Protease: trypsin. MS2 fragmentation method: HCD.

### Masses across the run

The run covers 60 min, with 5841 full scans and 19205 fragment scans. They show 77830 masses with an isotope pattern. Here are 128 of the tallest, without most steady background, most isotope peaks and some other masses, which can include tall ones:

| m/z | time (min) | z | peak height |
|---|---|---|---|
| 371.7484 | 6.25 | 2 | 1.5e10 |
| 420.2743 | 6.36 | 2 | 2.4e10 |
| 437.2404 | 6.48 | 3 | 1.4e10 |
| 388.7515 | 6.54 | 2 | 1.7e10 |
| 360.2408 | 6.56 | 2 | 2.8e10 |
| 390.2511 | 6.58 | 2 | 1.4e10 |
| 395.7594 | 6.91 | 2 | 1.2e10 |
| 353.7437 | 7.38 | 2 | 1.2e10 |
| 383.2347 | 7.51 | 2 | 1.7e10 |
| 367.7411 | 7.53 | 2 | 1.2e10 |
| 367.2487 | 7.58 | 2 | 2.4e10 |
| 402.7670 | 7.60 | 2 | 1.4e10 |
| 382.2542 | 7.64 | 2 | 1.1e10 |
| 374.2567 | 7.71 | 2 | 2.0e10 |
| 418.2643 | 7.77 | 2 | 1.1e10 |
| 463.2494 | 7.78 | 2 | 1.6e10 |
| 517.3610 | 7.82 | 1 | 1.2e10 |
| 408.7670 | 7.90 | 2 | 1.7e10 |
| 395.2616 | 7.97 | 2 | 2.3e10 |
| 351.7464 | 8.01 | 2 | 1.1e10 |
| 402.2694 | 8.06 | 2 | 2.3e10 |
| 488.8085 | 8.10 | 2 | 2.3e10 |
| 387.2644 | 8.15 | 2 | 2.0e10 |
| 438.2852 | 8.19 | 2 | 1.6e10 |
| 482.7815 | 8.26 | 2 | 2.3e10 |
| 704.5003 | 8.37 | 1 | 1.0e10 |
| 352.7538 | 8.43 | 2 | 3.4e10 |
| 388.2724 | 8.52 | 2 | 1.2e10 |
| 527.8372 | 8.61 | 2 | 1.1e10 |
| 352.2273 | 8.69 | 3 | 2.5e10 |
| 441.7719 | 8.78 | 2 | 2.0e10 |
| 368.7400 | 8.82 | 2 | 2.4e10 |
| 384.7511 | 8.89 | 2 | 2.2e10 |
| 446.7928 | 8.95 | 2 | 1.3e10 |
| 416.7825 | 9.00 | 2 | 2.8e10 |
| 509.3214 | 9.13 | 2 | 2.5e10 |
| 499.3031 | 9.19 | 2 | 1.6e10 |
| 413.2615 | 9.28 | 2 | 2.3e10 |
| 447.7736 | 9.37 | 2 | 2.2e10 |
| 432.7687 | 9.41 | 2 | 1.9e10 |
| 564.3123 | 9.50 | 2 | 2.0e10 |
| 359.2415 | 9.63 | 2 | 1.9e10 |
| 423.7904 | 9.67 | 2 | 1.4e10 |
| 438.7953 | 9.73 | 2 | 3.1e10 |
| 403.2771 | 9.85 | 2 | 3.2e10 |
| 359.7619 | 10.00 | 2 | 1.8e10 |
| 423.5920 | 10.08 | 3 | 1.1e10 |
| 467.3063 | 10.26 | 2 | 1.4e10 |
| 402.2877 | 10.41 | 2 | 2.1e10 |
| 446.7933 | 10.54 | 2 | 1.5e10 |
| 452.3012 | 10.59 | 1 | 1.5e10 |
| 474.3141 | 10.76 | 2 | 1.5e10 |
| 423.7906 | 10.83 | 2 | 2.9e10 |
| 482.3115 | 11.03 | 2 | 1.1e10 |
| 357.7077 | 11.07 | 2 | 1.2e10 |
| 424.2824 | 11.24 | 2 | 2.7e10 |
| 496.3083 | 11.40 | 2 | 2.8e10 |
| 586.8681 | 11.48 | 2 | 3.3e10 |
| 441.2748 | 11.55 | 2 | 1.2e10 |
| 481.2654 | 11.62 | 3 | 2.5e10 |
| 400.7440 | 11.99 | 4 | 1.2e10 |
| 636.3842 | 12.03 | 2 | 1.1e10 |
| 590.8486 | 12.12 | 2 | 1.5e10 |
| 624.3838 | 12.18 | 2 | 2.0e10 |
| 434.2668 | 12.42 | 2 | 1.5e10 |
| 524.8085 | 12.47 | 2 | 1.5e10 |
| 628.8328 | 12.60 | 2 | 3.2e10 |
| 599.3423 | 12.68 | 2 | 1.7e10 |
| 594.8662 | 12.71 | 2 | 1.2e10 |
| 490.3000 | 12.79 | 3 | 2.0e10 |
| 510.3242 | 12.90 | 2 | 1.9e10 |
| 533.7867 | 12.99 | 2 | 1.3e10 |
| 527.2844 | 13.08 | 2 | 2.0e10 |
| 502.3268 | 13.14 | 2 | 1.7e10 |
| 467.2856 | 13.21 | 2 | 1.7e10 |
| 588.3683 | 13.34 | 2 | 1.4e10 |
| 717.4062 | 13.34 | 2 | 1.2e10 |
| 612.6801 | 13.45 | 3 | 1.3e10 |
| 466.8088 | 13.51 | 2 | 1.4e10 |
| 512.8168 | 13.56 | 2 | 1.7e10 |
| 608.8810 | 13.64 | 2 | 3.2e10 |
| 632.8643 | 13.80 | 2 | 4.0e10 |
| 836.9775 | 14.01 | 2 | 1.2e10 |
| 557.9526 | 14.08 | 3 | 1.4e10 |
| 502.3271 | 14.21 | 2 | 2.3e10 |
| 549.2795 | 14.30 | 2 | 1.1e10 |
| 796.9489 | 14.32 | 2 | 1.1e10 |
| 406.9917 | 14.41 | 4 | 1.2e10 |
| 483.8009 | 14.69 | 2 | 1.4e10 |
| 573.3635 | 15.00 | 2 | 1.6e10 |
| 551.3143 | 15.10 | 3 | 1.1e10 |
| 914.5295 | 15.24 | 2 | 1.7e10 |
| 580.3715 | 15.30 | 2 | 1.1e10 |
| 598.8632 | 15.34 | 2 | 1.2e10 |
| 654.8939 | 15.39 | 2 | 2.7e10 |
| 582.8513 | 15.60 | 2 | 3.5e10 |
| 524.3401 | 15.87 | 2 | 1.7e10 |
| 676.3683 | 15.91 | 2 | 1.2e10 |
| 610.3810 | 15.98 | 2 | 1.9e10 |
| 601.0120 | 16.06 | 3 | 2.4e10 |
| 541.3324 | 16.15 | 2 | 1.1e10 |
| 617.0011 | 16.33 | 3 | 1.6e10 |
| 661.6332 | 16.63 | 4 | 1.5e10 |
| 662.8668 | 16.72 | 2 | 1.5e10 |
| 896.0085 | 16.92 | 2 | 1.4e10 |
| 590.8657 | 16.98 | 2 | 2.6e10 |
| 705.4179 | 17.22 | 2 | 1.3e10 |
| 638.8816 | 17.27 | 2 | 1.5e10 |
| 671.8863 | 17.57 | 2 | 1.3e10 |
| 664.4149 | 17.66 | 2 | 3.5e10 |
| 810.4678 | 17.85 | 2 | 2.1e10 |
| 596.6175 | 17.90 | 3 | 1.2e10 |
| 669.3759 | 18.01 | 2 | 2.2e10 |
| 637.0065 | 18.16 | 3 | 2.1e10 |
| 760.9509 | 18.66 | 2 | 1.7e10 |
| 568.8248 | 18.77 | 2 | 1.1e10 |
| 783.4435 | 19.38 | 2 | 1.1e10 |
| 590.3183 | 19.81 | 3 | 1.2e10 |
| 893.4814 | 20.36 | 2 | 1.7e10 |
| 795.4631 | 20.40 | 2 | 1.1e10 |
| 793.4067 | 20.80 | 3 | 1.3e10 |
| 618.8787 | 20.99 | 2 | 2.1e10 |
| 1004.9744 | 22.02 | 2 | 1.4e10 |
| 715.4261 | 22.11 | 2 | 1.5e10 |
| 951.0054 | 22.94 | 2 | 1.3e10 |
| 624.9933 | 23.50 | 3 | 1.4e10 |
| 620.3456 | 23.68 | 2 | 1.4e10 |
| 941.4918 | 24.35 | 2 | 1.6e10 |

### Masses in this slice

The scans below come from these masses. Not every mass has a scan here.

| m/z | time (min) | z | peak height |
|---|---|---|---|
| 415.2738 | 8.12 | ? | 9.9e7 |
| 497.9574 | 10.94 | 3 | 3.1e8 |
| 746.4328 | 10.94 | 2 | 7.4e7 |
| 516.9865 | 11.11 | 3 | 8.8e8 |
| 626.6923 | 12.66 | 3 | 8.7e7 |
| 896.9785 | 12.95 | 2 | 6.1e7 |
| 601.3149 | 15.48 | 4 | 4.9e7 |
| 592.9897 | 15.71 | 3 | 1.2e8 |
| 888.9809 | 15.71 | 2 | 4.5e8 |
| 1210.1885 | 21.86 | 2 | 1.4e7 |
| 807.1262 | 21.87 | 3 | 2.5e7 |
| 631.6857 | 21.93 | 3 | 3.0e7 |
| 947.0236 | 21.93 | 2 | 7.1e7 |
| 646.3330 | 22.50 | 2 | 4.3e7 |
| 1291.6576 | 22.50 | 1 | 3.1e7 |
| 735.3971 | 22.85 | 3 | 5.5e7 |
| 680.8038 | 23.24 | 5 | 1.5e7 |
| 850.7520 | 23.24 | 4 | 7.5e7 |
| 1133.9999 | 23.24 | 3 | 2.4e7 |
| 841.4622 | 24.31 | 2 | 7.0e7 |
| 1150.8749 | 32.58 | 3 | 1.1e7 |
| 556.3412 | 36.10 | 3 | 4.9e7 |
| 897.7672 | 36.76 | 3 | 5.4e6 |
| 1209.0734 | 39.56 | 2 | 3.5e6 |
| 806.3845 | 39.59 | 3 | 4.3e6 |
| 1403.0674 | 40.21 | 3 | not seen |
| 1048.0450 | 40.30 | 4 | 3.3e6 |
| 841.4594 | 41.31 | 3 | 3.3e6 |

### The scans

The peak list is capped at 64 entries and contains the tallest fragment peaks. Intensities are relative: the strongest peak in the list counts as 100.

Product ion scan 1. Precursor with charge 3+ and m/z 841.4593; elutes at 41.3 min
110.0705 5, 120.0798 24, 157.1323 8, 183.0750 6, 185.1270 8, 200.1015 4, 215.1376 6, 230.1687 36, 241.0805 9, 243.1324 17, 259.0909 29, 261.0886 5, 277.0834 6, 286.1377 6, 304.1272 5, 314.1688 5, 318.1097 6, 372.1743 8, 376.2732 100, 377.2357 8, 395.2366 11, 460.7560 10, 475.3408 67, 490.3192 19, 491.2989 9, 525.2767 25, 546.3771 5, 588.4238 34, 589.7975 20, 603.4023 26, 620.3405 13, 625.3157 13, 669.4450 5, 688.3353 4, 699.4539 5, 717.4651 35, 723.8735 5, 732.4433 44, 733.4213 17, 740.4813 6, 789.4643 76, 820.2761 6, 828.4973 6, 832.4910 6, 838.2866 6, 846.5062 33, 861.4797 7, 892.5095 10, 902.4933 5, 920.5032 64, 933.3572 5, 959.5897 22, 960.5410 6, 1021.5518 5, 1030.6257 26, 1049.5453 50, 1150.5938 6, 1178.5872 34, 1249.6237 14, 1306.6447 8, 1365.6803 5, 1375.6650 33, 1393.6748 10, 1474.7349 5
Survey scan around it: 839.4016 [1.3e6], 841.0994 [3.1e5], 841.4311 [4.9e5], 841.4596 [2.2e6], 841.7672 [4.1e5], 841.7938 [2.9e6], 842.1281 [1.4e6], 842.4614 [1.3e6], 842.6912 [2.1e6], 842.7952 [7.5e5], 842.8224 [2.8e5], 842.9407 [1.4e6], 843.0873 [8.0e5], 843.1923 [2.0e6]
Match: (+229.16)-FILEGMEEAGSVALEELVK(+229.16)
Confidence: 0.99
Annotation:
110.0705 5 ?, 120.0798 24 imm F, 157.1323 8 internal AL-CO, 183.0750 6 ?, 185.1270 8 internal AL, 200.1015 4 ?, 215.1376 6 internal LE-CO, 230.1687 36 tag ion, 241.0805 9 internal EE-H2O, 243.1324 17 internal LE, 259.0909 29 internal EE, 261.0886 5 internal ME, 277.0834 6 ?, 286.1377 6 ?, 304.1272 5 ?, 314.1688 5 internal ALE, 318.1097 6 internal EGM, 372.1743 8 internal LEE, 376.2732 100 y1, 377.2357 8 b1, 395.2366 11 ?, 460.7560 10 ?, 475.3408 67 y2, 490.3192 19 b2, 491.2989 9 ?, 525.2767 25 ?, 546.3771 5 ?, 588.4238 34 y3, 589.7975 20 ?, 603.4023 26 b3, 620.3405 13 ?, 625.3157 13 ?, 669.4450 5 ?, 688.3353 4 ?, 699.4539 5 y4-H2O, 717.4651 35 y4, 723.8735 5 ?, 732.4433 44 b4, 733.4213 17 ?, 740.4813 6 ?, 789.4643 76 b5, 820.2761 6 ?, 828.4973 6 y5-H2O, 832.4910 6 ?, 838.2866 6 ?, 846.5062 33 y5, 861.4797 7 ?, 892.5095 10 a6, 902.4933 5 b6-H2O, 920.5032 64 b6, 933.3572 5 ?, 959.5897 22 y6, 960.5410 6 ?, 1021.5518 5 a7, 1030.6257 26 y7, 1049.5453 50 b7, 1150.5938 6 a8, 1178.5872 34 b8, 1249.6237 14 b9, 1306.6447 8 b10, 1365.6803 5 a11, 1375.6650 33 b11-H2O, 1393.6748 10 b11, 1474.7349 5 b12-H2O

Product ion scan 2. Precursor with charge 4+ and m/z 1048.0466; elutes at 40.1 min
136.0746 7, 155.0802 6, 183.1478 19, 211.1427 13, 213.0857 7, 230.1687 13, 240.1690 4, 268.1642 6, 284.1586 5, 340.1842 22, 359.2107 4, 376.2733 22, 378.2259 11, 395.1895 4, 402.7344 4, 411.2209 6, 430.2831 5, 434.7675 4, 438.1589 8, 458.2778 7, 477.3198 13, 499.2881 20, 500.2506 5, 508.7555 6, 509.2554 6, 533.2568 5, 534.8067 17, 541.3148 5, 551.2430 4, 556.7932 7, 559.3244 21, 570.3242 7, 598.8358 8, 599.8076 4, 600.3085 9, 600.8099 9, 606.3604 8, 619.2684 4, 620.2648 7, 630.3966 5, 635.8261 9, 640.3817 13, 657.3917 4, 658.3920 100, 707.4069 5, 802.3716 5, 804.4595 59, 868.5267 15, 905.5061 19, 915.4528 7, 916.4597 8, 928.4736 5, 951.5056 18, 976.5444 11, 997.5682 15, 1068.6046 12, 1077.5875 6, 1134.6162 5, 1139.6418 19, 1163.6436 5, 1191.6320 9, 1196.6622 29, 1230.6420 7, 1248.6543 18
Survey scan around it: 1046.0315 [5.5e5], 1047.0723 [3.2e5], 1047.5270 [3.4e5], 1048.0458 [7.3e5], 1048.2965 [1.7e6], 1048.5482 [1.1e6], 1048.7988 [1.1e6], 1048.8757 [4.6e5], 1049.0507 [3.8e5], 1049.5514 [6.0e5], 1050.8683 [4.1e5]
Match: (+229.16)-EVTVPLEAAGPLVSDMTAILETEMTLGGGTATPTETK(+229.16)
Confidence: 0.99
Annotation:
136.0746 7 ?, 155.0802 6 internal GP, 183.1478 19 internal PL-CO, 211.1427 13 internal PL, 213.0857 7 ?, 230.1687 13 tag ion, 240.1690 4 ?, 268.1642 6 internal GPL, 284.1586 5 ?, 340.1842 22 internal PLE, 359.2107 4 b1, 376.2733 22 y1, 378.2259 11 ?, 395.1895 4 ?, 402.7344 4 y5 2+, 411.2209 6 internal PLEA, 430.2831 5 a2, 434.7675 4 ?, 438.1589 8 ?, 458.2778 7 b2, 477.3198 13 y2, 499.2881 20 ?, 500.2506 5 ?, 508.7555 6 ?, 509.2554 6 ?, 533.2568 5 ?, 534.8067 17 ?, 541.3148 5 b3-H2O, 551.2430 4 ?, 556.7932 7 ?, 559.3244 21 b3, 570.3242 7 ?, 598.8358 8 ?, 599.8076 4 ?, 600.3085 9 ?, 600.8099 9 ?, 606.3604 8 y3, 619.2684 4 ?, 620.2648 7 ?, 630.3966 5 a4, 635.8261 9 ?, 640.3817 13 b4-H2O, 657.3917 4 ?, 658.3920 100 b4, 707.4069 5 y4, 802.3716 5 ?, 804.4595 59 y5, 868.5267 15 b6, 905.5061 19 y6, 915.4528 7 ?, 916.4597 8 ?, 928.4736 5 ?, 951.5056 18 ?, 976.5444 11 y7, 997.5682 15 b7, 1068.6046 12 b8, 1077.5875 6 y8, 1134.6162 5 y9, 1139.6418 19 b9, 1163.6436 5 ?, 1191.6320 9 y10, 1196.6622 29 b10, 1230.6420 7 y11-H2O, 1248.6543 18 y11

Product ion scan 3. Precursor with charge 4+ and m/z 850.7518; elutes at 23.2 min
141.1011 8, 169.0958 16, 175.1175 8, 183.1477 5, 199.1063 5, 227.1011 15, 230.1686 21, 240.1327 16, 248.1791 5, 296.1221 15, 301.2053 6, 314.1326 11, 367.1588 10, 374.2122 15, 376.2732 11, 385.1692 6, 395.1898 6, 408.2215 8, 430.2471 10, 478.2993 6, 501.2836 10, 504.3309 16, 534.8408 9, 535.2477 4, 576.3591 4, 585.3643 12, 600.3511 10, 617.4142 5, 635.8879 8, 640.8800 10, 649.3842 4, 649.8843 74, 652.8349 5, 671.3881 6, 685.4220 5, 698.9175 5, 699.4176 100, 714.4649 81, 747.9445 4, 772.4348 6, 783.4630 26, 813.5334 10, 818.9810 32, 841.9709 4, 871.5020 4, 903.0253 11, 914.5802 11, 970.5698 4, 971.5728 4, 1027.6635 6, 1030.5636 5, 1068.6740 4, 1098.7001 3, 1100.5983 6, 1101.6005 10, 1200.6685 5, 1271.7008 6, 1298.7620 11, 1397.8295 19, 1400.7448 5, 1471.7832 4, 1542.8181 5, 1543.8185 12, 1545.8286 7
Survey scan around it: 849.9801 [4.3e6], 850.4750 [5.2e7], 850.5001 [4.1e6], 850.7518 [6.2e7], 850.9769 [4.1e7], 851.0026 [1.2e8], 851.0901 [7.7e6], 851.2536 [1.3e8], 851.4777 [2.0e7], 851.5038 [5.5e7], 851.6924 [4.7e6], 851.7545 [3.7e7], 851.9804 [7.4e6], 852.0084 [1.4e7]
Match: (+229.16)-K(+229.16)EPAALTEVPAAPAPESALAITVPIQK(+229.16)
Confidence: 0.99
Annotation:
141.1011 8 internal PA-CO, 169.0958 16 internal PA, 175.1175 8 ?, 183.1477 5 ?, 199.1063 5 internal EP-CO, 227.1011 15 internal EP, 230.1686 21 tag ion, 240.1327 16 internal PAA, 248.1791 5 ?, 296.1221 15 internal PES-H2O, 301.2053 6 ?, 314.1326 11 internal PES, 367.1588 10 ?, 374.2122 15 ?, 376.2732 11 y1, 385.1692 6 internal APES, 395.1898 6 internal PAPE, 408.2215 8 internal PAAPA, 430.2471 10 ?, 478.2993 6 b5 2+, 501.2836 10 ?, 504.3309 16 y2, 534.8408 9 b6 2+, 535.2477 4 ?, 576.3591 4 b7-H2O 2+, 585.3643 12 b7 2+, 600.3511 10 ?, 617.4142 5 y3, 635.8879 8 ?, 640.8800 10 b8-H2O 2+, 649.3842 4 ?, 649.8843 74 b8 2+, 652.8349 5 ?, 671.3881 6 ?, 685.4220 5 ?, 698.9175 5 ?, 699.4176 100 b9 2+, 714.4649 81 y4, 747.9445 4 b10 2+, 772.4348 6 ?, 783.4630 26 b11 2+, 813.5334 10 ?, 818.9810 32 b12 2+, 841.9709 4 ?, 871.5020 4 ?, 903.0253 11 b14 2+, 914.5802 11 y6, 970.5698 4 ?, 971.5728 4 ?, 1027.6635 6 y7, 1030.5636 5 ?, 1068.6740 4 b6, 1098.7001 3 y8, 1100.5983 6 ?, 1101.6005 10 ?, 1200.6685 5 ?, 1271.7008 6 ?, 1298.7620 11 b8, 1397.8295 19 b9, 1400.7448 5 ?, 1471.7832 4 ?, 1542.8181 5 ?, 1543.8185 12 ?, 1545.8286 7 ?

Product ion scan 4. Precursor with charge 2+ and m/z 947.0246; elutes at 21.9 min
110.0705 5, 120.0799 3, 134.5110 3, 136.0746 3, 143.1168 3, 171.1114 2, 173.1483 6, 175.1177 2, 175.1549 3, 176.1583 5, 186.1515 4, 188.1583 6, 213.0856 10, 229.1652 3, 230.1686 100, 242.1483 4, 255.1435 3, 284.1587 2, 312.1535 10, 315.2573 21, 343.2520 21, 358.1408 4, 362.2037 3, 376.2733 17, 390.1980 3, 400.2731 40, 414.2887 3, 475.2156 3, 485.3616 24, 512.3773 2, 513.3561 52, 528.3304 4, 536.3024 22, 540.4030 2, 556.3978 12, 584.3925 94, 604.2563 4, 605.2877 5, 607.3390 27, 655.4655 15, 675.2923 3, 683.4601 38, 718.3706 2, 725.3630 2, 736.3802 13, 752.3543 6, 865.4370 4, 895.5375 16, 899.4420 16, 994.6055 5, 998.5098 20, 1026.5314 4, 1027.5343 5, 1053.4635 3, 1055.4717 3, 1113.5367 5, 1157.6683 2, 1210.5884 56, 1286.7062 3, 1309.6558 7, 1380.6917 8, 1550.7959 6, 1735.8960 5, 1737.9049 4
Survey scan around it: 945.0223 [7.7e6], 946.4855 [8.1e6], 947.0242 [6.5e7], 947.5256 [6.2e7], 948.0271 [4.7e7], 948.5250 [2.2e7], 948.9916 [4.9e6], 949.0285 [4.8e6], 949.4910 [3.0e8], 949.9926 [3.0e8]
Match: (+229.16)-IGIAVPDVYEAC(+57.02)K(+229.16)
Confidence: 0.99
Annotation:
110.0705 5 ?, 120.0799 3 ?, 134.5110 3 ?, 136.0746 3 imm Y, 143.1168 3 internal GI-CO, 171.1114 2 internal GI, 173.1483 6 ?, 175.1177 2 ?, 175.1549 3 ?, 176.1583 5 ?, 186.1515 4 ?, 188.1583 6 ?, 213.0856 10 internal PD, 229.1652 3 ?, 230.1686 100 tag ion, 242.1483 4 internal GIA, 255.1435 3 ?, 284.1587 2 ?, 312.1535 10 internal VPD, 315.2573 21 a1, 343.2520 21 b1, 358.1408 4 ?, 362.2037 3 ?, 376.2733 17 y1, 390.1980 3 ?, 400.2731 40 b2, 414.2887 3 ?, 475.2156 3 internal PDVY, 485.3616 24 a3, 512.3773 2 ?, 513.3561 52 b3, 528.3304 4 ?, 536.3024 22 y2, 540.4030 2 ?, 556.3978 12 a4, 584.3925 94 b4, 604.2563 4 internal PDVYE, 605.2877 5 ?, 607.3390 27 y3, 655.4655 15 a5, 675.2923 3 internal PDVYEA, 683.4601 38 b5, 718.3706 2 y4-H2O, 725.3630 2 ?, 736.3802 13 y4, 752.3543 6 ?, 865.4370 4 ?, 895.5375 16 b7, 899.4420 16 y5, 994.6055 5 b8, 998.5098 20 y6, 1026.5314 4 ?, 1027.5343 5 ?, 1053.4635 3 ?, 1055.4717 3 ?, 1113.5367 5 y7, 1157.6683 2 b9, 1210.5884 56 y8, 1286.7062 3 b10, 1309.6558 7 y9, 1380.6917 8 y10, 1550.7959 6 y12, 1735.8960 5 ?, 1737.9049 4 ?

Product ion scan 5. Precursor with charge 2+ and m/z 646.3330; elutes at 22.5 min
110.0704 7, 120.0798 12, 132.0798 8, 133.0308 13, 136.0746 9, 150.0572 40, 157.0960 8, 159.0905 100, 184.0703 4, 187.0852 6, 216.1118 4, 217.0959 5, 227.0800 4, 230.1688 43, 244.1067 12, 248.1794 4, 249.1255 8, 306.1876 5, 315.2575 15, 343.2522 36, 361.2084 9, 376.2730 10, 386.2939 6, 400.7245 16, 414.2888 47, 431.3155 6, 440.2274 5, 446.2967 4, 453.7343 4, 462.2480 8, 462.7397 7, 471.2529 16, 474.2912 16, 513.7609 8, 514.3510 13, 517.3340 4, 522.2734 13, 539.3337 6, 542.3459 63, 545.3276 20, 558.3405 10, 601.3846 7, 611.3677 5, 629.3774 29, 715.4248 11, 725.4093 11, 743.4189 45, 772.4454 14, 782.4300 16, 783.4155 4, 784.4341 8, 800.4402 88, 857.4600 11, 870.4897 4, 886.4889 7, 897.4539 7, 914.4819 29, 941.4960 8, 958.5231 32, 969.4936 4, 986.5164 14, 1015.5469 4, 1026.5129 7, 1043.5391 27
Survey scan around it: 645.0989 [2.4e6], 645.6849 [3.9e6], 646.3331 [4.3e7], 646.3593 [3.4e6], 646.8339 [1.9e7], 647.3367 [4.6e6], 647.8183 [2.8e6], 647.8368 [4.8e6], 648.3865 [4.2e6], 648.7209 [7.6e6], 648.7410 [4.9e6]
Match: (+229.16)-LAQSNGWGVM
Confidence: 0.99
Annotation:
110.0704 7 ?, 120.0798 12 ?, 132.0798 8 ?, 133.0308 13 ?, 136.0746 9 ?, 150.0572 40 y1, 157.0960 8 internal GV, 159.0905 100 imm W, 184.0703 4 ?, 187.0852 6 ?, 216.1118 4 internal GW-CO, 217.0959 5 ?, 227.0800 4 ?, 230.1688 43 tag ion, 244.1067 12 internal GW, 248.1794 4 ?, 249.1255 8 y2, 306.1876 5 ?, 315.2575 15 a1, 343.2522 36 b1, 361.2084 9 ?, 376.2730 10 ?, 386.2939 6 a2, 400.7245 16 ?, 414.2888 47 b2, 431.3155 6 ?, 440.2274 5 ?, 446.2967 4 ?, 453.7343 4 ?, 462.2480 8 ?, 462.7397 7 ?, 471.2529 16 ?, 474.2912 16 ?, 513.7609 8 ?, 514.3510 13 a3, 517.3340 4 ?, 522.2734 13 ?, 539.3337 6 ?, 542.3459 63 b3, 545.3276 20 ?, 558.3405 10 ?, 601.3846 7 a4, 611.3677 5 b4-H2O, 629.3774 29 b4, 715.4248 11 a5, 725.4093 11 b5-H2O, 743.4189 45 b5, 772.4454 14 a6, 782.4300 16 b6-H2O, 783.4155 4 b6-NH3, 784.4341 8 ?, 800.4402 88 b6, 857.4600 11 ?, 870.4897 4 ?, 886.4889 7 ?, 897.4539 7 ?, 914.4819 29 ?, 941.4960 8 ?, 958.5231 32 a7, 969.4936 4 b7-NH3, 986.5164 14 b7, 1015.5469 4 a8, 1026.5129 7 b8-NH3, 1043.5391 27 b8

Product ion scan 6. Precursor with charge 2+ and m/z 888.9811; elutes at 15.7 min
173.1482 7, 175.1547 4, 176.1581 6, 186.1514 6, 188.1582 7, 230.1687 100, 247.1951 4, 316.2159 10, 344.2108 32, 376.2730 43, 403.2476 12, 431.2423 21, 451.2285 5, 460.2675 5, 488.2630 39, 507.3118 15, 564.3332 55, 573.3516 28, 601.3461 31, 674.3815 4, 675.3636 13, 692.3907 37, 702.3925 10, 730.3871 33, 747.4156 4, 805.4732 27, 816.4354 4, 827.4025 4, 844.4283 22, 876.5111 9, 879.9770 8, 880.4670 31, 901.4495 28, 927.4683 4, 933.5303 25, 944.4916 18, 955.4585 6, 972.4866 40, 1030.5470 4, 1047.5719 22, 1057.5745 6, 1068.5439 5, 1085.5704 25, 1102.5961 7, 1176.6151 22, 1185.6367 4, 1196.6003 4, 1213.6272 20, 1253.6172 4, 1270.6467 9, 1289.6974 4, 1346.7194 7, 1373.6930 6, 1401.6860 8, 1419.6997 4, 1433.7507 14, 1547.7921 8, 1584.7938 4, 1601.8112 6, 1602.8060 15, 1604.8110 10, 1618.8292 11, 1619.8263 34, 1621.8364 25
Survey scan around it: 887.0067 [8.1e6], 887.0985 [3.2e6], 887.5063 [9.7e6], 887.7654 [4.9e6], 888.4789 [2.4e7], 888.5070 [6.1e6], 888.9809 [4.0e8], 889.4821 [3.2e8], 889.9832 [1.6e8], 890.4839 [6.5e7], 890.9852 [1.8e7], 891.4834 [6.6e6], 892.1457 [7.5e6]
Match: (+229.16)-NSGIENGALQGMK(+229.16)
Confidence: 0.99
Annotation:
173.1482 7 ?, 175.1547 4 ?, 176.1581 6 ?, 186.1514 6 ?, 188.1582 7 ?, 230.1687 100 tag ion, 247.1951 4 ?, 316.2159 10 a1, 344.2108 32 b1, 376.2730 43 y1, 403.2476 12 a2, 431.2423 21 b2, 451.2285 5 ?, 460.2675 5 a3, 488.2630 39 b3, 507.3118 15 y2, 564.3332 55 y3, 573.3516 28 a4, 601.3461 31 b4, 674.3815 4 y4-H2O, 675.3636 13 y4-NH3, 692.3907 37 y4, 702.3925 10 a5, 730.3871 33 b5, 747.4156 4 ?, 805.4732 27 y5, 816.4354 4 a6, 827.4025 4 b6-NH3, 844.4283 22 b6, 876.5111 9 y6, 879.9770 8 parent-H2O 2+, 880.4670 31 parent-NH3 2+, 901.4495 28 b7, 927.4683 4 ?, 933.5303 25 y7, 944.4916 18 a8, 955.4585 6 b8-NH3, 972.4866 40 b8, 1030.5470 4 y8-NH3, 1047.5719 22 y8, 1057.5745 6 a9, 1068.5439 5 b9-NH3, 1085.5704 25 b9, 1102.5961 7 ?, 1176.6151 22 y9, 1185.6367 4 a10, 1196.6003 4 b10-NH3, 1213.6272 20 b10, 1253.6172 4 b11-NH3, 1270.6467 9 b11, 1289.6974 4 y10, 1346.7194 7 y11, 1373.6930 6 a12, 1401.6860 8 b12, 1419.6997 4 ?, 1433.7507 14 y12, 1547.7921 8 ?, 1584.7938 4 ?, 1601.8112 6 ?, 1602.8060 15 ?, 1604.8110 10 ?, 1618.8292 11 ?, 1619.8263 34 ?, 1621.8364 25 ?

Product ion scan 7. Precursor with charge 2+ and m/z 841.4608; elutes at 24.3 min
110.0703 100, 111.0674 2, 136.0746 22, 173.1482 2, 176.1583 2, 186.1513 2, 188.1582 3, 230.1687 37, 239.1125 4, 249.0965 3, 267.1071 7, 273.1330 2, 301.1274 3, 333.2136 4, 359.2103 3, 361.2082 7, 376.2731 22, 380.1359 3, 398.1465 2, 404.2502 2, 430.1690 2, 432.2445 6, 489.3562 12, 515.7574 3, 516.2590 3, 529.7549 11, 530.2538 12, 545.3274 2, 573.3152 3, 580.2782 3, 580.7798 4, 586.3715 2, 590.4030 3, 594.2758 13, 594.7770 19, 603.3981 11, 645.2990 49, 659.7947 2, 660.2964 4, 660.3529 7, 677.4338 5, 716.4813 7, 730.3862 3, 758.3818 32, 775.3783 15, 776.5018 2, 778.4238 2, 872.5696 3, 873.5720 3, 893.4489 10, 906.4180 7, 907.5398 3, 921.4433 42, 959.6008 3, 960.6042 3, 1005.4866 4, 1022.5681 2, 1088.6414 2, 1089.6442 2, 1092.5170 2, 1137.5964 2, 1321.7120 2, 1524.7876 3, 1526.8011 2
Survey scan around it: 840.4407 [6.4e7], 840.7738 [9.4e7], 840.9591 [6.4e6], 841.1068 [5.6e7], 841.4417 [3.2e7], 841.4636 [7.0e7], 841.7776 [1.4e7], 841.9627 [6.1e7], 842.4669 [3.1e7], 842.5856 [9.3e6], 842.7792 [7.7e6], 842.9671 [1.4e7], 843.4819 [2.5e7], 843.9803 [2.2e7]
Match: (+229.16)-MALDDMVSTLK(+229.16)
Confidence: 0.99
Annotation:
110.0703 100 ?, 111.0674 2 ?, 136.0746 22 ?, 173.1482 2 ?, 176.1583 2 ?, 186.1513 2 ?, 188.1582 3 ?, 230.1687 37 tag ion, 239.1125 4 ?, 249.0965 3 ?, 267.1071 7 ?, 273.1330 2 ?, 301.1274 3 ?, 333.2136 4 a1, 359.2103 3 ?, 361.2082 7 b1, 376.2731 22 y1, 380.1359 3 ?, 398.1465 2 ?, 404.2502 2 a2, 430.1690 2 ?, 432.2445 6 b2, 489.3562 12 y2, 515.7574 3 ?, 516.2590 3 ?, 529.7549 11 ?, 530.2538 12 ?, 545.3274 2 b3, 573.3152 3 ?, 580.2782 3 ?, 580.7798 4 ?, 586.3715 2 ?, 590.4030 3 y3, 594.2758 13 ?, 594.7770 19 ?, 603.3981 11 ?, 645.2990 49 ?, 659.7947 2 ?, 660.2964 4 ?, 660.3529 7 b4, 677.4338 5 y4, 716.4813 7 ?, 730.3862 3 ?, 758.3818 32 ?, 775.3783 15 b5, 776.5018 2 y5, 778.4238 2 ?, 872.5696 3 ?, 873.5720 3 ?, 893.4489 10 ?, 906.4180 7 b6, 907.5398 3 y6, 921.4433 42 ?, 959.6008 3 ?, 960.6042 3 ?, 1005.4866 4 b7, 1022.5681 2 y7, 1088.6414 2 ?, 1089.6442 2 ?, 1092.5170 2 b8, 1137.5964 2 y8, 1321.7120 2 y10, 1524.7876 3 ?, 1526.8011 2 ?

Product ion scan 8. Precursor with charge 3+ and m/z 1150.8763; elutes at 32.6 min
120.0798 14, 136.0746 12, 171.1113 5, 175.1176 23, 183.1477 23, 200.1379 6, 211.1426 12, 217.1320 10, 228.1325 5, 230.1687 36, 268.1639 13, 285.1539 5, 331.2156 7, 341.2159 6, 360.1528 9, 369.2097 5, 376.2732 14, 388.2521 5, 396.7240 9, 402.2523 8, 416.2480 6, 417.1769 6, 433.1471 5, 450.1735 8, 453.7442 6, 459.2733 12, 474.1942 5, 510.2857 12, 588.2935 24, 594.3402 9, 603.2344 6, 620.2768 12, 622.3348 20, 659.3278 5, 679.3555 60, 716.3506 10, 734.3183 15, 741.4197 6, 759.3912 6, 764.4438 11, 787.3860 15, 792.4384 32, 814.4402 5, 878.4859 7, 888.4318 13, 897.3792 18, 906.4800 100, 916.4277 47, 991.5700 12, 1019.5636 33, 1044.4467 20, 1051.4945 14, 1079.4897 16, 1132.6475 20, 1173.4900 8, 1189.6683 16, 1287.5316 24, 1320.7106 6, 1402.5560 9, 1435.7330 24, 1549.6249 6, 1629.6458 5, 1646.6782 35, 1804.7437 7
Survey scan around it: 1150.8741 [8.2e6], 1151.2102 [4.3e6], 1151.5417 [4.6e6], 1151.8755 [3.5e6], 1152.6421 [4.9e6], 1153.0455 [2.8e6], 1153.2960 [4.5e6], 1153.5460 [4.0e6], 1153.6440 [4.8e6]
Match: (+229.16)-TAGYGINILGMDPLGTPFDNEFYNGLC(+57.02)DR with an M+1 precursor
Confidence: 0.99
Annotation:
120.0798 14 imm F, 136.0746 12 imm Y, 171.1113 5 internal GI, 175.1176 23 y1, 183.1477 23 internal PL-CO, 200.1379 6 internal IN-CO, 211.1426 12 internal PL, 217.1320 10 ?, 228.1325 5 internal IN, 230.1687 36 tag ion, 268.1639 13 internal PLG, 285.1539 5 internal GIN, 331.2156 7 b1, 341.2159 6 internal INI, 360.1528 9 internal PFD, 369.2097 5 internal PLGT, 376.2732 14 ?, 388.2521 5 ?, 396.7240 9 ?, 402.2523 8 b2, 416.2480 6 ?, 417.1769 6 internal LGMD, 433.1471 5 y3-NH3, 450.1735 8 y3, 453.7442 6 ?, 459.2733 12 b3, 474.1942 5 internal PFDN, 510.2857 12 ?, 588.2935 24 ?, 594.3402 9 a4, 603.2344 6 internal PFDNE, 620.2768 12 y5, 622.3348 20 b4, 659.3278 5 ?, 679.3555 60 b5, 716.3506 10 ?, 734.3183 15 y6, 741.4197 6 ?, 759.3912 6 ?, 764.4438 11 a6, 787.3860 15 ?, 792.4384 32 b6, 814.4402 5 ?, 878.4859 7 a7, 888.4318 13 ?, 897.3792 18 y7, 906.4800 100 b7, 916.4277 47 ?, 991.5700 12 a8, 1019.5636 33 b8, 1044.4467 20 y8, 1051.4945 14 ?, 1079.4897 16 ?, 1132.6475 20 b9, 1173.4900 8 y9, 1189.6683 16 b10, 1287.5316 24 y10, 1320.7106 6 b11, 1402.5560 9 y11, 1435.7330 24 b12, 1549.6249 6 y12, 1629.6458 5 y13-NH3, 1646.6782 35 y13, 1804.7437 7 y15

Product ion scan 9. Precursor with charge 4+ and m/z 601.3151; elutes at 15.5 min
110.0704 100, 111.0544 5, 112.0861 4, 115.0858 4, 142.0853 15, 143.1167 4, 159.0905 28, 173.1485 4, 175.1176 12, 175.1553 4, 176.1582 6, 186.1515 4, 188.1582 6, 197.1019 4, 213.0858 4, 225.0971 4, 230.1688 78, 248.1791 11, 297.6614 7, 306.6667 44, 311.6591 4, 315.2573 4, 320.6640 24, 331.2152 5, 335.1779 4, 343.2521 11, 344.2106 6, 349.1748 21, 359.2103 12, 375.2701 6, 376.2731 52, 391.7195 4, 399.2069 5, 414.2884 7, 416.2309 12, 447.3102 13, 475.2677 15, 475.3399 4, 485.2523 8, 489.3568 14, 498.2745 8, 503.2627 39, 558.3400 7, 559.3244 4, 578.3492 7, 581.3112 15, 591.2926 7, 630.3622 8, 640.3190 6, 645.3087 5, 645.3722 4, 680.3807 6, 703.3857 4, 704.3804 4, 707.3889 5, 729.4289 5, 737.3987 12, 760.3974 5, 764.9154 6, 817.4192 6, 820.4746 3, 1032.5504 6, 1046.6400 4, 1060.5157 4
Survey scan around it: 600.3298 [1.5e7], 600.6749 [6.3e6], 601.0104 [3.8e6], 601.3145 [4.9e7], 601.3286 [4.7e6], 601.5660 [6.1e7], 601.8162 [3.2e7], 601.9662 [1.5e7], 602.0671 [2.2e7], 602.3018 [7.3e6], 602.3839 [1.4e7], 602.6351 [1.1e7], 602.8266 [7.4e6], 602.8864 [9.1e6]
Match: (+229.16)-EGSHGLSM(+15.99)LGRPDIEMAK(+229.16)
Confidence: 0.99
Annotation:
110.0704 100 imm H, 111.0544 5 ?, 112.0861 4 imm R-NH3, 115.0858 4 ?, 142.0853 15 ?, 143.1167 4 ?, 159.0905 28 ?, 173.1485 4 ?, 175.1176 12 ?, 175.1553 4 ?, 176.1582 6 ?, 186.1515 4 ?, 188.1582 6 ?, 197.1019 4 internal SH-CO, 213.0858 4 internal PD, 225.0971 4 internal SH, 230.1688 78 tag ion, 248.1791 11 ?, 297.6614 7 ?, 306.6667 44 ?, 311.6591 4 b4-H2O 2+, 315.2573 4 ?, 320.6640 24 b4 2+, 331.2152 5 a1, 335.1779 4 ?, 343.2521 11 ?, 344.2106 6 ?, 349.1748 21 b5 2+, 359.2103 12 b1, 375.2701 6 ?, 376.2731 52 y1, 391.7195 4 ?, 399.2069 5 ?, 414.2884 7 ?, 416.2309 12 b2, 447.3102 13 y2, 475.2677 15 a3, 475.3399 4 ?, 485.2523 8 b3-H2O, 489.3568 14 ?, 498.2745 8 ?, 503.2627 39 b3, 558.3400 7 ?, 559.3244 4 ?, 578.3492 7 y3, 581.3112 15 ?, 591.2926 7 ?, 630.3622 8 ?, 640.3190 6 b4, 645.3087 5 ?, 645.3722 4 ?, 680.3807 6 ?, 703.3857 4 ?, 704.3804 4 ?, 707.3889 5 y4, 729.4289 5 ?, 737.3987 12 ?, 760.3974 5 ?, 764.9154 6 ?, 817.4192 6 ?, 820.4746 3 y5, 1032.5504 6 y7, 1046.6400 4 ?, 1060.5157 4 ?

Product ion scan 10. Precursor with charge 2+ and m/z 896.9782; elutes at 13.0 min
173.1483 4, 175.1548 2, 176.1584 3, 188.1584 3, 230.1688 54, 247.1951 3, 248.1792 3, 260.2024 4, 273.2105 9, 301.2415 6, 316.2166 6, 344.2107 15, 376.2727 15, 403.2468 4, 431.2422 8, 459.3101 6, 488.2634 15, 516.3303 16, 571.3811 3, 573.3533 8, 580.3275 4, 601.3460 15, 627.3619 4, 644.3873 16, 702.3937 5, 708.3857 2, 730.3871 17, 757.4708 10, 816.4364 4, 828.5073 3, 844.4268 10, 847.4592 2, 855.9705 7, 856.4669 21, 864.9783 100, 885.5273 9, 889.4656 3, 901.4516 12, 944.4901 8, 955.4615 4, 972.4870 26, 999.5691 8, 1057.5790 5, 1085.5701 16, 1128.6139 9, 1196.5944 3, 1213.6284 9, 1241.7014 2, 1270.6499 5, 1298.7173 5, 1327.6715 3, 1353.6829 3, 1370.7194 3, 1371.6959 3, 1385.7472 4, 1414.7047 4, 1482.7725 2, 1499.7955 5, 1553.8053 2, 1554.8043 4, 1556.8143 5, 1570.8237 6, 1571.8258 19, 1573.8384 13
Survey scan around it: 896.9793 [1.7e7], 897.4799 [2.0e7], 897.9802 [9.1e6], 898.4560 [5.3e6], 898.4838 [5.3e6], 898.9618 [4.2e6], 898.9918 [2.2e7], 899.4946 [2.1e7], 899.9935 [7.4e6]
Relative to scan 6, this peptide measures about 15.99 Da heavier. The peaks in common include that scan's b5, b6, b7, b8, b9, b10, b11 and y1. Moved by the same mass: that scan's y3 to 580.33, y4 to 708.39.
Match: (+229.16)-NSGIENGALQGM(+15.99)K(+229.16)
Confidence: 0.99
Annotation:
173.1483 4 ?, 175.1548 2 ?, 176.1584 3 ?, 188.1584 3 ?, 230.1688 54 tag ion, 247.1951 3 ?, 248.1792 3 ?, 260.2024 4 ?, 273.2105 9 ?, 301.2415 6 ?, 316.2166 6 a1, 344.2107 15 b1, 376.2727 15 y1, 403.2468 4 a2, 431.2422 8 b2, 459.3101 6 y2-CH4SO, 488.2634 15 b3, 516.3303 16 y3-CH4SO, 571.3811 3 ?, 573.3533 8 a4, 580.3275 4 y3, 601.3460 15 b4, 627.3619 4 ?, 644.3873 16 y4-CH4SO, 702.3937 5 a5, 708.3857 2 y4, 730.3871 17 b5, 757.4708 10 y5-CH4SO, 816.4364 4 a6, 828.5073 3 y6-CH4SO, 844.4268 10 b6, 847.4592 2 ?, 855.9705 7 ?, 856.4669 21 ?, 864.9783 100 parent-CH4SO 2+, 885.5273 9 y7-CH4SO, 889.4656 3 ?, 901.4516 12 b7, 944.4901 8 a8, 955.4615 4 b8-NH3, 972.4870 26 b8, 999.5691 8 y8-CH4SO, 1057.5790 5 a9, 1085.5701 16 b9, 1128.6139 9 y9-CH4SO, 1196.5944 3 b10-NH3, 1213.6284 9 b10, 1241.7014 2 y10-CH4SO, 1270.6499 5 b11, 1298.7173 5 y11-CH4SO, 1327.6715 3 ?, 1353.6829 3 b12-CH4SO, 1370.7194 3 ?, 1371.6959 3 ?, 1385.7472 4 y12-CH4SO, 1414.7047 4 ?, 1482.7725 2 ?, 1499.7955 5 ?, 1553.8053 2 ?, 1554.8043 4 ?, 1556.8143 5 ?, 1570.8237 6 ?, 1571.8258 19 ?, 1573.8384 13 ?

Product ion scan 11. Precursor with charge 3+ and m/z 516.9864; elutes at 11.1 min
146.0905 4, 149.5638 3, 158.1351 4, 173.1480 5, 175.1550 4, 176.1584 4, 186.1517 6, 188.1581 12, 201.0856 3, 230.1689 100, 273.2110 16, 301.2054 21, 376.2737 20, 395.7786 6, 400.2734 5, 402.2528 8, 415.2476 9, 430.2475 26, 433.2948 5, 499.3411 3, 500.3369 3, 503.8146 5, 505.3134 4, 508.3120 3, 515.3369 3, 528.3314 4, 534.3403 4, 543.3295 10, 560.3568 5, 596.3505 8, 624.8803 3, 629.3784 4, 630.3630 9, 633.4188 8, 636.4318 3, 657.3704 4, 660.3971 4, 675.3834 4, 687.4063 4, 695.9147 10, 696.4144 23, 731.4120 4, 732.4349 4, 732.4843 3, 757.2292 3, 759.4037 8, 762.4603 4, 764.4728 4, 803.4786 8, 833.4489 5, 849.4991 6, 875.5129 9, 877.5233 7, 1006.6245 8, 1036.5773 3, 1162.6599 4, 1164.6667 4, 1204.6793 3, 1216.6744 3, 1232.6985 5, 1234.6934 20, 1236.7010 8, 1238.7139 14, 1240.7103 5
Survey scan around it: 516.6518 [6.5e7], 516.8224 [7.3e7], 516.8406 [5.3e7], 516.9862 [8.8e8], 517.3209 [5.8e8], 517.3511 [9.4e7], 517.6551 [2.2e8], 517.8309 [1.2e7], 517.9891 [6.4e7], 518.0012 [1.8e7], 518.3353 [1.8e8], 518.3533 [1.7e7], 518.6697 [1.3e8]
Match: (+229.16)-ALESDK(+229.16)AK(+229.16)
Confidence: 0.35
Runners-up: something else [0.65]
Annotation:
146.0905 4 ?, 149.5638 3 ?, 158.1351 4 ?, 173.1480 5 ?, 175.1550 4 ?, 176.1584 4 ?, 186.1517 6 ?, 188.1581 12 ?, 201.0856 3 ?, 230.1689 100 tag ion, 273.2110 16 a1, 301.2054 21 b1, 376.2737 20 y1, 395.7786 6 ?, 400.2734 5 ?, 402.2528 8 ?, 415.2476 9 ?, 430.2475 26 ?, 433.2948 5 ?, 499.3411 3 ?, 500.3369 3 ?, 503.8146 5 y5 2+, 505.3134 4 ?, 508.3120 3 ?, 515.3369 3 a3, 528.3314 4 ?, 534.3403 4 ?, 543.3295 10 b3, 560.3568 5 ?, 596.3505 8 ?, 624.8803 3 y7 2+, 629.3784 4 ?, 630.3630 9 b4, 633.4188 8 ?, 636.4318 3 ?, 657.3704 4 ?, 660.3971 4 ?, 675.3834 4 ?, 687.4063 4 ?, 695.9147 10 ?, 696.4144 23 ?, 731.4120 4 ?, 732.4349 4 ?, 732.4843 3 ?, 757.2292 3 ?, 759.4037 8 ?, 762.4603 4 ?, 764.4728 4 ?, 803.4786 8 ?, 833.4489 5 ?, 849.4991 6 ?, 875.5129 9 ?, 877.5233 7 ?, 1006.6245 8 y5, 1036.5773 3 ?, 1162.6599 4 ?, 1164.6667 4 ?, 1204.6793 3 ?, 1216.6744 3 ?, 1232.6985 5 ?, 1234.6934 20 ?, 1236.7010 8 ?, 1238.7139 14 ?, 1240.7103 5 ?

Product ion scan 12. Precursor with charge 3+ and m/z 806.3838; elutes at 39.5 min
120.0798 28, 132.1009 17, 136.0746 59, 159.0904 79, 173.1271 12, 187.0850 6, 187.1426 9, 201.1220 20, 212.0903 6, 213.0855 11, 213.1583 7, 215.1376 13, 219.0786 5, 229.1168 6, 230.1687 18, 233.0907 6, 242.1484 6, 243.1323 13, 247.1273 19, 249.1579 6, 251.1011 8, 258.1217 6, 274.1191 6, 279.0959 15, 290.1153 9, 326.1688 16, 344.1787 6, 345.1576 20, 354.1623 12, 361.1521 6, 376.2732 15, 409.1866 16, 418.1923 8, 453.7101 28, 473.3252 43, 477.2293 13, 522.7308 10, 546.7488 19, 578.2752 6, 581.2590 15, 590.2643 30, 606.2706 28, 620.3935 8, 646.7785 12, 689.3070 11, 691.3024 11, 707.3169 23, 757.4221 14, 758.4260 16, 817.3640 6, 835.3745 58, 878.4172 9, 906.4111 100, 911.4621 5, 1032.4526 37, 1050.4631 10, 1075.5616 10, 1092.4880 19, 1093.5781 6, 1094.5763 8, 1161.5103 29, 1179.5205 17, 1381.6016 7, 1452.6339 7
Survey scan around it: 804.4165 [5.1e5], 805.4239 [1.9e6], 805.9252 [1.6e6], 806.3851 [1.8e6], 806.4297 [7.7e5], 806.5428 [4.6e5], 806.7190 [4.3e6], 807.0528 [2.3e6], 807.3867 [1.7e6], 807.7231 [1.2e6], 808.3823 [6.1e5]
Match: (+229.16)-SC(+57.02)ETQAWSMAAVLETLYDL
Confidence: 0.99
Annotation:
120.0798 28 ?, 132.1009 17 y1, 136.0746 59 imm Y, 159.0904 79 imm W, 173.1271 12 ?, 187.0850 6 ?, 187.1426 9 internal TL-CO, 201.1220 20 ?, 212.0903 6 ?, 213.0855 11 ?, 213.1583 7 internal VL, 215.1376 13 internal TL, 219.0786 5 internal SM, 229.1168 6 y2-H2O, 230.1687 18 tag ion, 233.0907 6 ?, 242.1484 6 internal AAV, 243.1323 13 internal LE, 247.1273 19 y2, 249.1579 6 ?, 251.1011 8 internal YD-CO, 258.1217 6 internal AW, 274.1191 6 internal MAA, 279.0959 15 internal YD, 290.1153 9 internal SMA, 326.1688 16 internal LET-H2O, 344.1787 6 internal LET, 345.1576 20 ?, 354.1623 12 ?, 361.1521 6 internal SMAA, 376.2732 15 ?, 409.1866 16 ?, 418.1923 8 ?, 453.7101 28 ?, 473.3252 43 ?, 477.2293 13 b2, 522.7308 10 ?, 546.7488 19 ?, 578.2752 6 a3, 581.2590 15 ?, 590.2643 30 ?, 606.2706 28 b3, 620.3935 8 ?, 646.7785 12 ?, 689.3070 11 b4-H2O, 691.3024 11 ?, 707.3169 23 b4, 757.4221 14 ?, 758.4260 16 ?, 817.3640 6 b5-H2O, 835.3745 58 b5, 878.4172 9 a6, 906.4111 100 b6, 911.4621 5 ?, 1032.4526 37 ?, 1050.4631 10 ?, 1075.5616 10 ?, 1092.4880 19 b7, 1093.5781 6 ?, 1094.5763 8 ?, 1161.5103 29 b8-H2O, 1179.5205 17 b8, 1381.6016 7 b10, 1452.6339 7 b11

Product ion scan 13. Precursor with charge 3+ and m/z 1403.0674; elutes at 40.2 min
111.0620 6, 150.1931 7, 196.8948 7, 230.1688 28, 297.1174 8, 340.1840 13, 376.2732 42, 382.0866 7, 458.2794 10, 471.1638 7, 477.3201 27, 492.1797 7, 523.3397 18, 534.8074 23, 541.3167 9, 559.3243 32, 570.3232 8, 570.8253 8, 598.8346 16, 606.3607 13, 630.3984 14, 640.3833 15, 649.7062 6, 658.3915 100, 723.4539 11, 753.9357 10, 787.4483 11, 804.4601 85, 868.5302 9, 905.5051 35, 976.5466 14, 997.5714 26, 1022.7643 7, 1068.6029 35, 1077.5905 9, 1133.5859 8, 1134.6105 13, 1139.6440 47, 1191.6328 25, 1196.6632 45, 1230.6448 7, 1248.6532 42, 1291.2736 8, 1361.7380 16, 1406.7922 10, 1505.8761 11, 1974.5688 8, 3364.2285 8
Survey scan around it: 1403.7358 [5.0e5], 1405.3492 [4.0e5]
Match: (+229.16)-EVTVPLEAAGPLVSDMTAILETEM(+15.99)TLGGGTATPTETK(+229.16) with an M+2 precursor
Confidence: 0.45
Runners-up: (+229.16)-EVTVPLEAAGPLVSDM(+15.99)TAILETEMTLGGGTATPTETK(+229.16) with an M+2 precursor [0.40]
Annotation (best match):
111.0620 6 ?, 150.1931 7 ?, 196.8948 7 ?, 230.1688 28 tag ion, 297.1174 8 ?, 340.1840 13 internal PLE, 376.2732 42 y1, 382.0866 7 ?, 458.2794 10 b2, 471.1638 7 ?, 477.3201 27 y2, 492.1797 7 ?, 523.3397 18 ?, 534.8074 23 ?, 541.3167 9 b3-H2O, 559.3243 32 b3, 570.3232 8 ?, 570.8253 8 ?, 598.8346 16 ?, 606.3607 13 y3, 630.3984 14 a4, 640.3833 15 b4-H2O, 649.7062 6 ?, 658.3915 100 b4, 723.4539 11 ?, 753.9357 10 ?, 787.4483 11 ?, 804.4601 85 y5, 868.5302 9 b6, 905.5051 35 y6, 976.5466 14 y7, 997.5714 26 b7, 1022.7643 7 ?, 1068.6029 35 b8, 1077.5905 9 y8, 1133.5859 8 y20 2+, 1134.6105 13 y9, 1139.6440 47 b9, 1191.6328 25 y10, 1196.6632 45 b10, 1230.6448 7 y11-H2O, 1248.6532 42 y11, 1291.2736 8 ?, 1361.7380 16 y12, 1406.7922 10 b12, 1505.8761 11 b13, 1974.5688 8 ?, 3364.2285 8 ?

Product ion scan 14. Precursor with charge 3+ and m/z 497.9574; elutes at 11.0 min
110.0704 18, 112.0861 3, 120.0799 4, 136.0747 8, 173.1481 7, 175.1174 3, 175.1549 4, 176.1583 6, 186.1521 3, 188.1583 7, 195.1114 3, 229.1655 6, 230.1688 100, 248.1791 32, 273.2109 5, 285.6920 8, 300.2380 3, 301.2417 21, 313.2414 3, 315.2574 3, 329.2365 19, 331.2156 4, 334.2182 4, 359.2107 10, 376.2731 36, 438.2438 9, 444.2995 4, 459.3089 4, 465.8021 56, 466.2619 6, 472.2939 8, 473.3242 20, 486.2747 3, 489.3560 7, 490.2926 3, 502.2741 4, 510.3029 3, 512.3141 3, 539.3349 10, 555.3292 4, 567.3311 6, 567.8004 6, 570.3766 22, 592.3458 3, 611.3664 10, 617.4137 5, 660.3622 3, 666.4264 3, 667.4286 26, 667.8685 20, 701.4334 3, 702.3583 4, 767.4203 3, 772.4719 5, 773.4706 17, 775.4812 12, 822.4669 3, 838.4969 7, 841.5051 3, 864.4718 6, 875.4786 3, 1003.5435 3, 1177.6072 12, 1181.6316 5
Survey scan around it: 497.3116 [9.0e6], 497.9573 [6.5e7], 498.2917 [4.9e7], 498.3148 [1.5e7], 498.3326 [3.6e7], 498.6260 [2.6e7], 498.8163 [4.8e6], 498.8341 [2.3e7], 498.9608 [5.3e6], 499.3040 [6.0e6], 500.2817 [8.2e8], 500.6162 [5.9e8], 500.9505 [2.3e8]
Match: (+229.16)-EIRPGGNYK(+229.16)
Confidence: 0.99
Annotation:
110.0704 18 ?, 112.0861 3 imm R-NH3, 120.0799 4 ?, 136.0747 8 imm Y, 173.1481 7 ?, 175.1174 3 ?, 175.1549 4 ?, 176.1583 6 ?, 186.1521 3 ?, 188.1583 7 ?, 195.1114 3 ?, 229.1655 6 ?, 230.1688 100 tag ion, 248.1791 32 ?, 273.2109 5 ?, 285.6920 8 ?, 300.2380 3 ?, 301.2417 21 ?, 313.2414 3 ?, 315.2574 3 ?, 329.2365 19 ?, 331.2156 4 a1, 334.2182 4 ?, 359.2107 10 b1, 376.2731 36 y1, 438.2438 9 ?, 444.2995 4 a2, 459.3089 4 ?, 465.8021 56 ?, 466.2619 6 ?, 472.2939 8 b2, 473.3242 20 ?, 486.2747 3 ?, 489.3560 7 ?, 490.2926 3 ?, 502.2741 4 y7-NH3 2+, 510.3029 3 ?, 512.3141 3 ?, 539.3349 10 y2, 555.3292 4 ?, 567.3311 6 y8 2+, 567.8004 6 ?, 570.3766 22 ?, 592.3458 3 ?, 611.3664 10 b3-NH3, 617.4137 5 ?, 660.3622 3 ?, 666.4264 3 ?, 667.4286 26 ?, 667.8685 20 ?, 701.4334 3 ?, 702.3583 4 ?, 767.4203 3 y5, 772.4719 5 ?, 773.4706 17 ?, 775.4812 12 ?, 822.4669 3 b6-NH3, 838.4969 7 ?, 841.5051 3 ?, 864.4718 6 y6, 875.4786 3 ?, 1003.5435 3 y7-NH3, 1177.6072 12 ?, 1181.6316 5 ?

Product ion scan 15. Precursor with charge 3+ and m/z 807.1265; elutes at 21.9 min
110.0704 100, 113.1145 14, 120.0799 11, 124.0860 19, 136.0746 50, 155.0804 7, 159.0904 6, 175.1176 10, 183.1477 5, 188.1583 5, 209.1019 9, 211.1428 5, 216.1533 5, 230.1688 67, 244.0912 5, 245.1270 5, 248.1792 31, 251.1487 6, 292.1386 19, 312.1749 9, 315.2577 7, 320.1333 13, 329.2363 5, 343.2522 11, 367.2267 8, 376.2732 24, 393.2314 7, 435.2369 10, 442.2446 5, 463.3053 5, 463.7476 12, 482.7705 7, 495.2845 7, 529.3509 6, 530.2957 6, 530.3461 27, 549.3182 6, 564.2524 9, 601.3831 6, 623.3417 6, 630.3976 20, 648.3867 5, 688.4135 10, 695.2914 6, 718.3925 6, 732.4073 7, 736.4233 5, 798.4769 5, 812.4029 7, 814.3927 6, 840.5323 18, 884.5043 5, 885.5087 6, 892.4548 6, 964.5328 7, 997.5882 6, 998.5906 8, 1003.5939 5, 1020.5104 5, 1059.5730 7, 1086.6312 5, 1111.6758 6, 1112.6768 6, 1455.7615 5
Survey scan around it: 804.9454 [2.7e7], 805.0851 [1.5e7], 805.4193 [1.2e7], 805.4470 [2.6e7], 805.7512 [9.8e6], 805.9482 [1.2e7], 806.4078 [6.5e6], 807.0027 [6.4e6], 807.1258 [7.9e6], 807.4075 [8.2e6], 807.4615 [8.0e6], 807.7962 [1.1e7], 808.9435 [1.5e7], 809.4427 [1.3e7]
Match: (+229.16)-VTVTPIYTVGEGVSVSAPGK(+229.16)
Confidence: 0.90
Annotation:
110.0704 100 ?, 113.1145 14 ?, 120.0799 11 ?, 124.0860 19 ?, 136.0746 50 imm Y, 155.0804 7 ?, 159.0904 6 ?, 175.1176 10 ?, 183.1477 5 ?, 188.1583 5 ?, 209.1019 9 ?, 211.1428 5 ?, 216.1533 5 ?, 230.1688 67 tag ion, 244.0912 5 internal GEG, 245.1270 5 ?, 248.1792 31 ?, 251.1487 6 ?, 292.1386 19 ?, 312.1749 9 ?, 315.2577 7 ?, 320.1333 13 ?, 329.2363 5 b1, 343.2522 11 ?, 367.2267 8 ?, 376.2732 24 y1, 393.2314 7 ?, 435.2369 10 ?, 442.2446 5 ?, 463.3053 5 ?, 463.7476 12 ?, 482.7705 7 ?, 495.2845 7 ?, 529.3509 6 b3, 530.2957 6 ?, 530.3461 27 y3, 549.3182 6 ?, 564.2524 9 ?, 601.3831 6 y4, 623.3417 6 ?, 630.3976 20 b4, 648.3867 5 ?, 688.4135 10 y5, 695.2914 6 ?, 718.3925 6 ?, 732.4073 7 ?, 736.4233 5 ?, 798.4769 5 ?, 812.4029 7 ?, 814.3927 6 ?, 840.5323 18 b6, 884.5043 5 ?, 885.5087 6 ?, 892.4548 6 ?, 964.5328 7 ?, 997.5882 6 ?, 998.5906 8 ?, 1003.5939 5 b7, 1020.5104 5 ?, 1059.5730 7 ?, 1086.6312 5 b8-H2O, 1111.6758 6 ?, 1112.6768 6 ?, 1455.7615 5 ?

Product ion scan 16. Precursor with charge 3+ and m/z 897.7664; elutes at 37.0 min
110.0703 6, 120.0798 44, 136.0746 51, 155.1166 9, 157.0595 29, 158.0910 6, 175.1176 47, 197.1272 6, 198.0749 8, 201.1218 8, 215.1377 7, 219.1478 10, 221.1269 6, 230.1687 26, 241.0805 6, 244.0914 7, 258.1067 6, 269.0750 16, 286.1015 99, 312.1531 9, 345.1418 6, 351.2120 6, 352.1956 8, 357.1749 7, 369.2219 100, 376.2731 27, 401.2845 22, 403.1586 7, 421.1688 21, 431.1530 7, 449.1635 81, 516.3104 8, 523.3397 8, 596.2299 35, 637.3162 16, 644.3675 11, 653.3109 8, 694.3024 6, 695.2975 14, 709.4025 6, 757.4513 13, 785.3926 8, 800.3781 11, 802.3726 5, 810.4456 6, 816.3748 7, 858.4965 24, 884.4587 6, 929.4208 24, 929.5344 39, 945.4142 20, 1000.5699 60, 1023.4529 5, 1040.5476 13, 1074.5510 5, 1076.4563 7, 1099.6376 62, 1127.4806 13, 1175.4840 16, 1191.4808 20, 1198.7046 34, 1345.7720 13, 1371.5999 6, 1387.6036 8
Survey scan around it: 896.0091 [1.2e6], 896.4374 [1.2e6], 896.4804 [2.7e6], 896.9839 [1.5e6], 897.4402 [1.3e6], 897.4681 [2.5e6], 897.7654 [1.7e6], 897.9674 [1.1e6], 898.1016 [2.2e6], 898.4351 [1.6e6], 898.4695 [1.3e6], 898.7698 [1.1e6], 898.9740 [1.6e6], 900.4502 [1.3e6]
Match: (+229.16)-FMEYEM(+15.99)DLTFVGVVGMLDPPR
Confidence: 0.65
Runners-up: (+229.16)-FM(+15.99)EYEMDLTFVGVVGMLDPPR [0.30]
Annotation (best match):
110.0703 6 ?, 120.0798 44 imm F, 136.0746 51 imm Y, 155.1166 9 ?, 157.0595 29 ?, 158.0910 6 y1-NH3, 175.1176 47 y1, 197.1272 6 ?, 198.0749 8 ?, 201.1218 8 ?, 215.1377 7 ?, 219.1478 10 ?, 221.1269 6 ?, 230.1687 26 tag ion, 241.0805 6 ?, 244.0914 7 ?, 258.1067 6 ?, 269.0750 16 ?, 286.1015 99 ?, 312.1531 9 ?, 345.1418 6 ?, 351.2120 6 y3-H2O, 352.1956 8 y3-NH3, 357.1749 7 ?, 369.2219 100 y3, 376.2731 27 ?, 401.2845 22 ?, 403.1586 7 ?, 421.1688 21 ?, 431.1530 7 ?, 449.1635 81 ?, 516.3104 8 ?, 523.3397 8 ?, 596.2299 35 ?, 637.3162 16 b3, 644.3675 11 ?, 653.3109 8 ?, 694.3024 6 ?, 695.2975 14 ?, 709.4025 6 ?, 757.4513 13 ?, 785.3926 8 y7, 800.3781 11 b4, 802.3726 5 ?, 810.4456 6 ?, 816.3748 7 ?, 858.4965 24 ?, 884.4587 6 y8, 929.4208 24 b5, 929.5344 39 ?, 945.4142 20 ?, 1000.5699 60 ?, 1023.4529 5 ?, 1040.5476 13 y10, 1074.5510 5 ?, 1076.4563 7 b6, 1099.6376 62 ?, 1127.4806 13 b7-CH4SO, 1175.4840 16 ?, 1191.4808 20 b7, 1198.7046 34 ?, 1345.7720 13 ?, 1371.5999 6 ?, 1387.6036 8 b9-H2O

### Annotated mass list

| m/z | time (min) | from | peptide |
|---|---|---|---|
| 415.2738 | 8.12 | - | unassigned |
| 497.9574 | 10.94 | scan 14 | (+229.16)-EIRPGGNYK(+229.16) |
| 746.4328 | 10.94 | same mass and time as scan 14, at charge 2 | (+229.16)-EIRPGGNYK(+229.16) |
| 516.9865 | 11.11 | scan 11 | (+229.16)-ALESDK(+229.16)AK(+229.16) (only a guess) |
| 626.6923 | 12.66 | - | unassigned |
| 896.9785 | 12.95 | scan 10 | (+229.16)-NSGIENGALQGM(+15.99)K(+229.16) |
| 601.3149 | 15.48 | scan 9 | (+229.16)-EGSHGLSM(+15.99)LGRPDIEMAK(+229.16) |
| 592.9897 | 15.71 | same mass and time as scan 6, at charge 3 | (+229.16)-NSGIENGALQGMK(+229.16) |
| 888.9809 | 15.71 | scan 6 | (+229.16)-NSGIENGALQGMK(+229.16) |
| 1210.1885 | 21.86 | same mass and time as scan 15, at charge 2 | (+229.16)-VTVTPIYTVGEGVSVSAPGK(+229.16) |
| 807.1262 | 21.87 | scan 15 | (+229.16)-VTVTPIYTVGEGVSVSAPGK(+229.16) |
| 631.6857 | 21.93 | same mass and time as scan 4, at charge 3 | (+229.16)-IGIAVPDVYEAC(+57.02)K(+229.16) |
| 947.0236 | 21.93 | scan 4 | (+229.16)-IGIAVPDVYEAC(+57.02)K(+229.16) |
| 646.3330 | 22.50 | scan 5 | (+229.16)-LAQSNGWGVM |
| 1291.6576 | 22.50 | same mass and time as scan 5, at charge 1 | (+229.16)-LAQSNGWGVM |
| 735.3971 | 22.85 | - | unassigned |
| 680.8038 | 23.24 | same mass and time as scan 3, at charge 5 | (+229.16)-K(+229.16)EPAALTEVPAAPAPESALAITVPIQK(+229.16) |
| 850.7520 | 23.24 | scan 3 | (+229.16)-K(+229.16)EPAALTEVPAAPAPESALAITVPIQK(+229.16) |
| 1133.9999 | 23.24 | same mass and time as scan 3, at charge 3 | (+229.16)-K(+229.16)EPAALTEVPAAPAPESALAITVPIQK(+229.16) |
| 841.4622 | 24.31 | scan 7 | (+229.16)-MALDDMVSTLK(+229.16) |
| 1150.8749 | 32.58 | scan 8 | (+229.16)-TAGYGINILGMDPLGTPFDNEFYNGLC(+57.02)DR with an M+1 precursor |
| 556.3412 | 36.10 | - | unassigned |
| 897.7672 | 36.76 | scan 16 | (+229.16)-FMEYEM(+15.99)DLTFVGVVGMLDPPR (site uncertain) |
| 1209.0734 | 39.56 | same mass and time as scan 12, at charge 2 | (+229.16)-SC(+57.02)ETQAWSMAAVLETLYDL |
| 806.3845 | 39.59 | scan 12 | (+229.16)-SC(+57.02)ETQAWSMAAVLETLYDL |
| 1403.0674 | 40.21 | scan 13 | (+229.16)-EVTVPLEAAGPLVSDMTAILETEM(+15.99)TLGGGTATPTETK(+229.16) with an M+2 precursor (site uncertain) |
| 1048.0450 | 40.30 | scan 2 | (+229.16)-EVTVPLEAAGPLVSDMTAILETEMTLGGGTATPTETK(+229.16) |
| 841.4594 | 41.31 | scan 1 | (+229.16)-FILEGMEEAGSVALEELVK(+229.16) |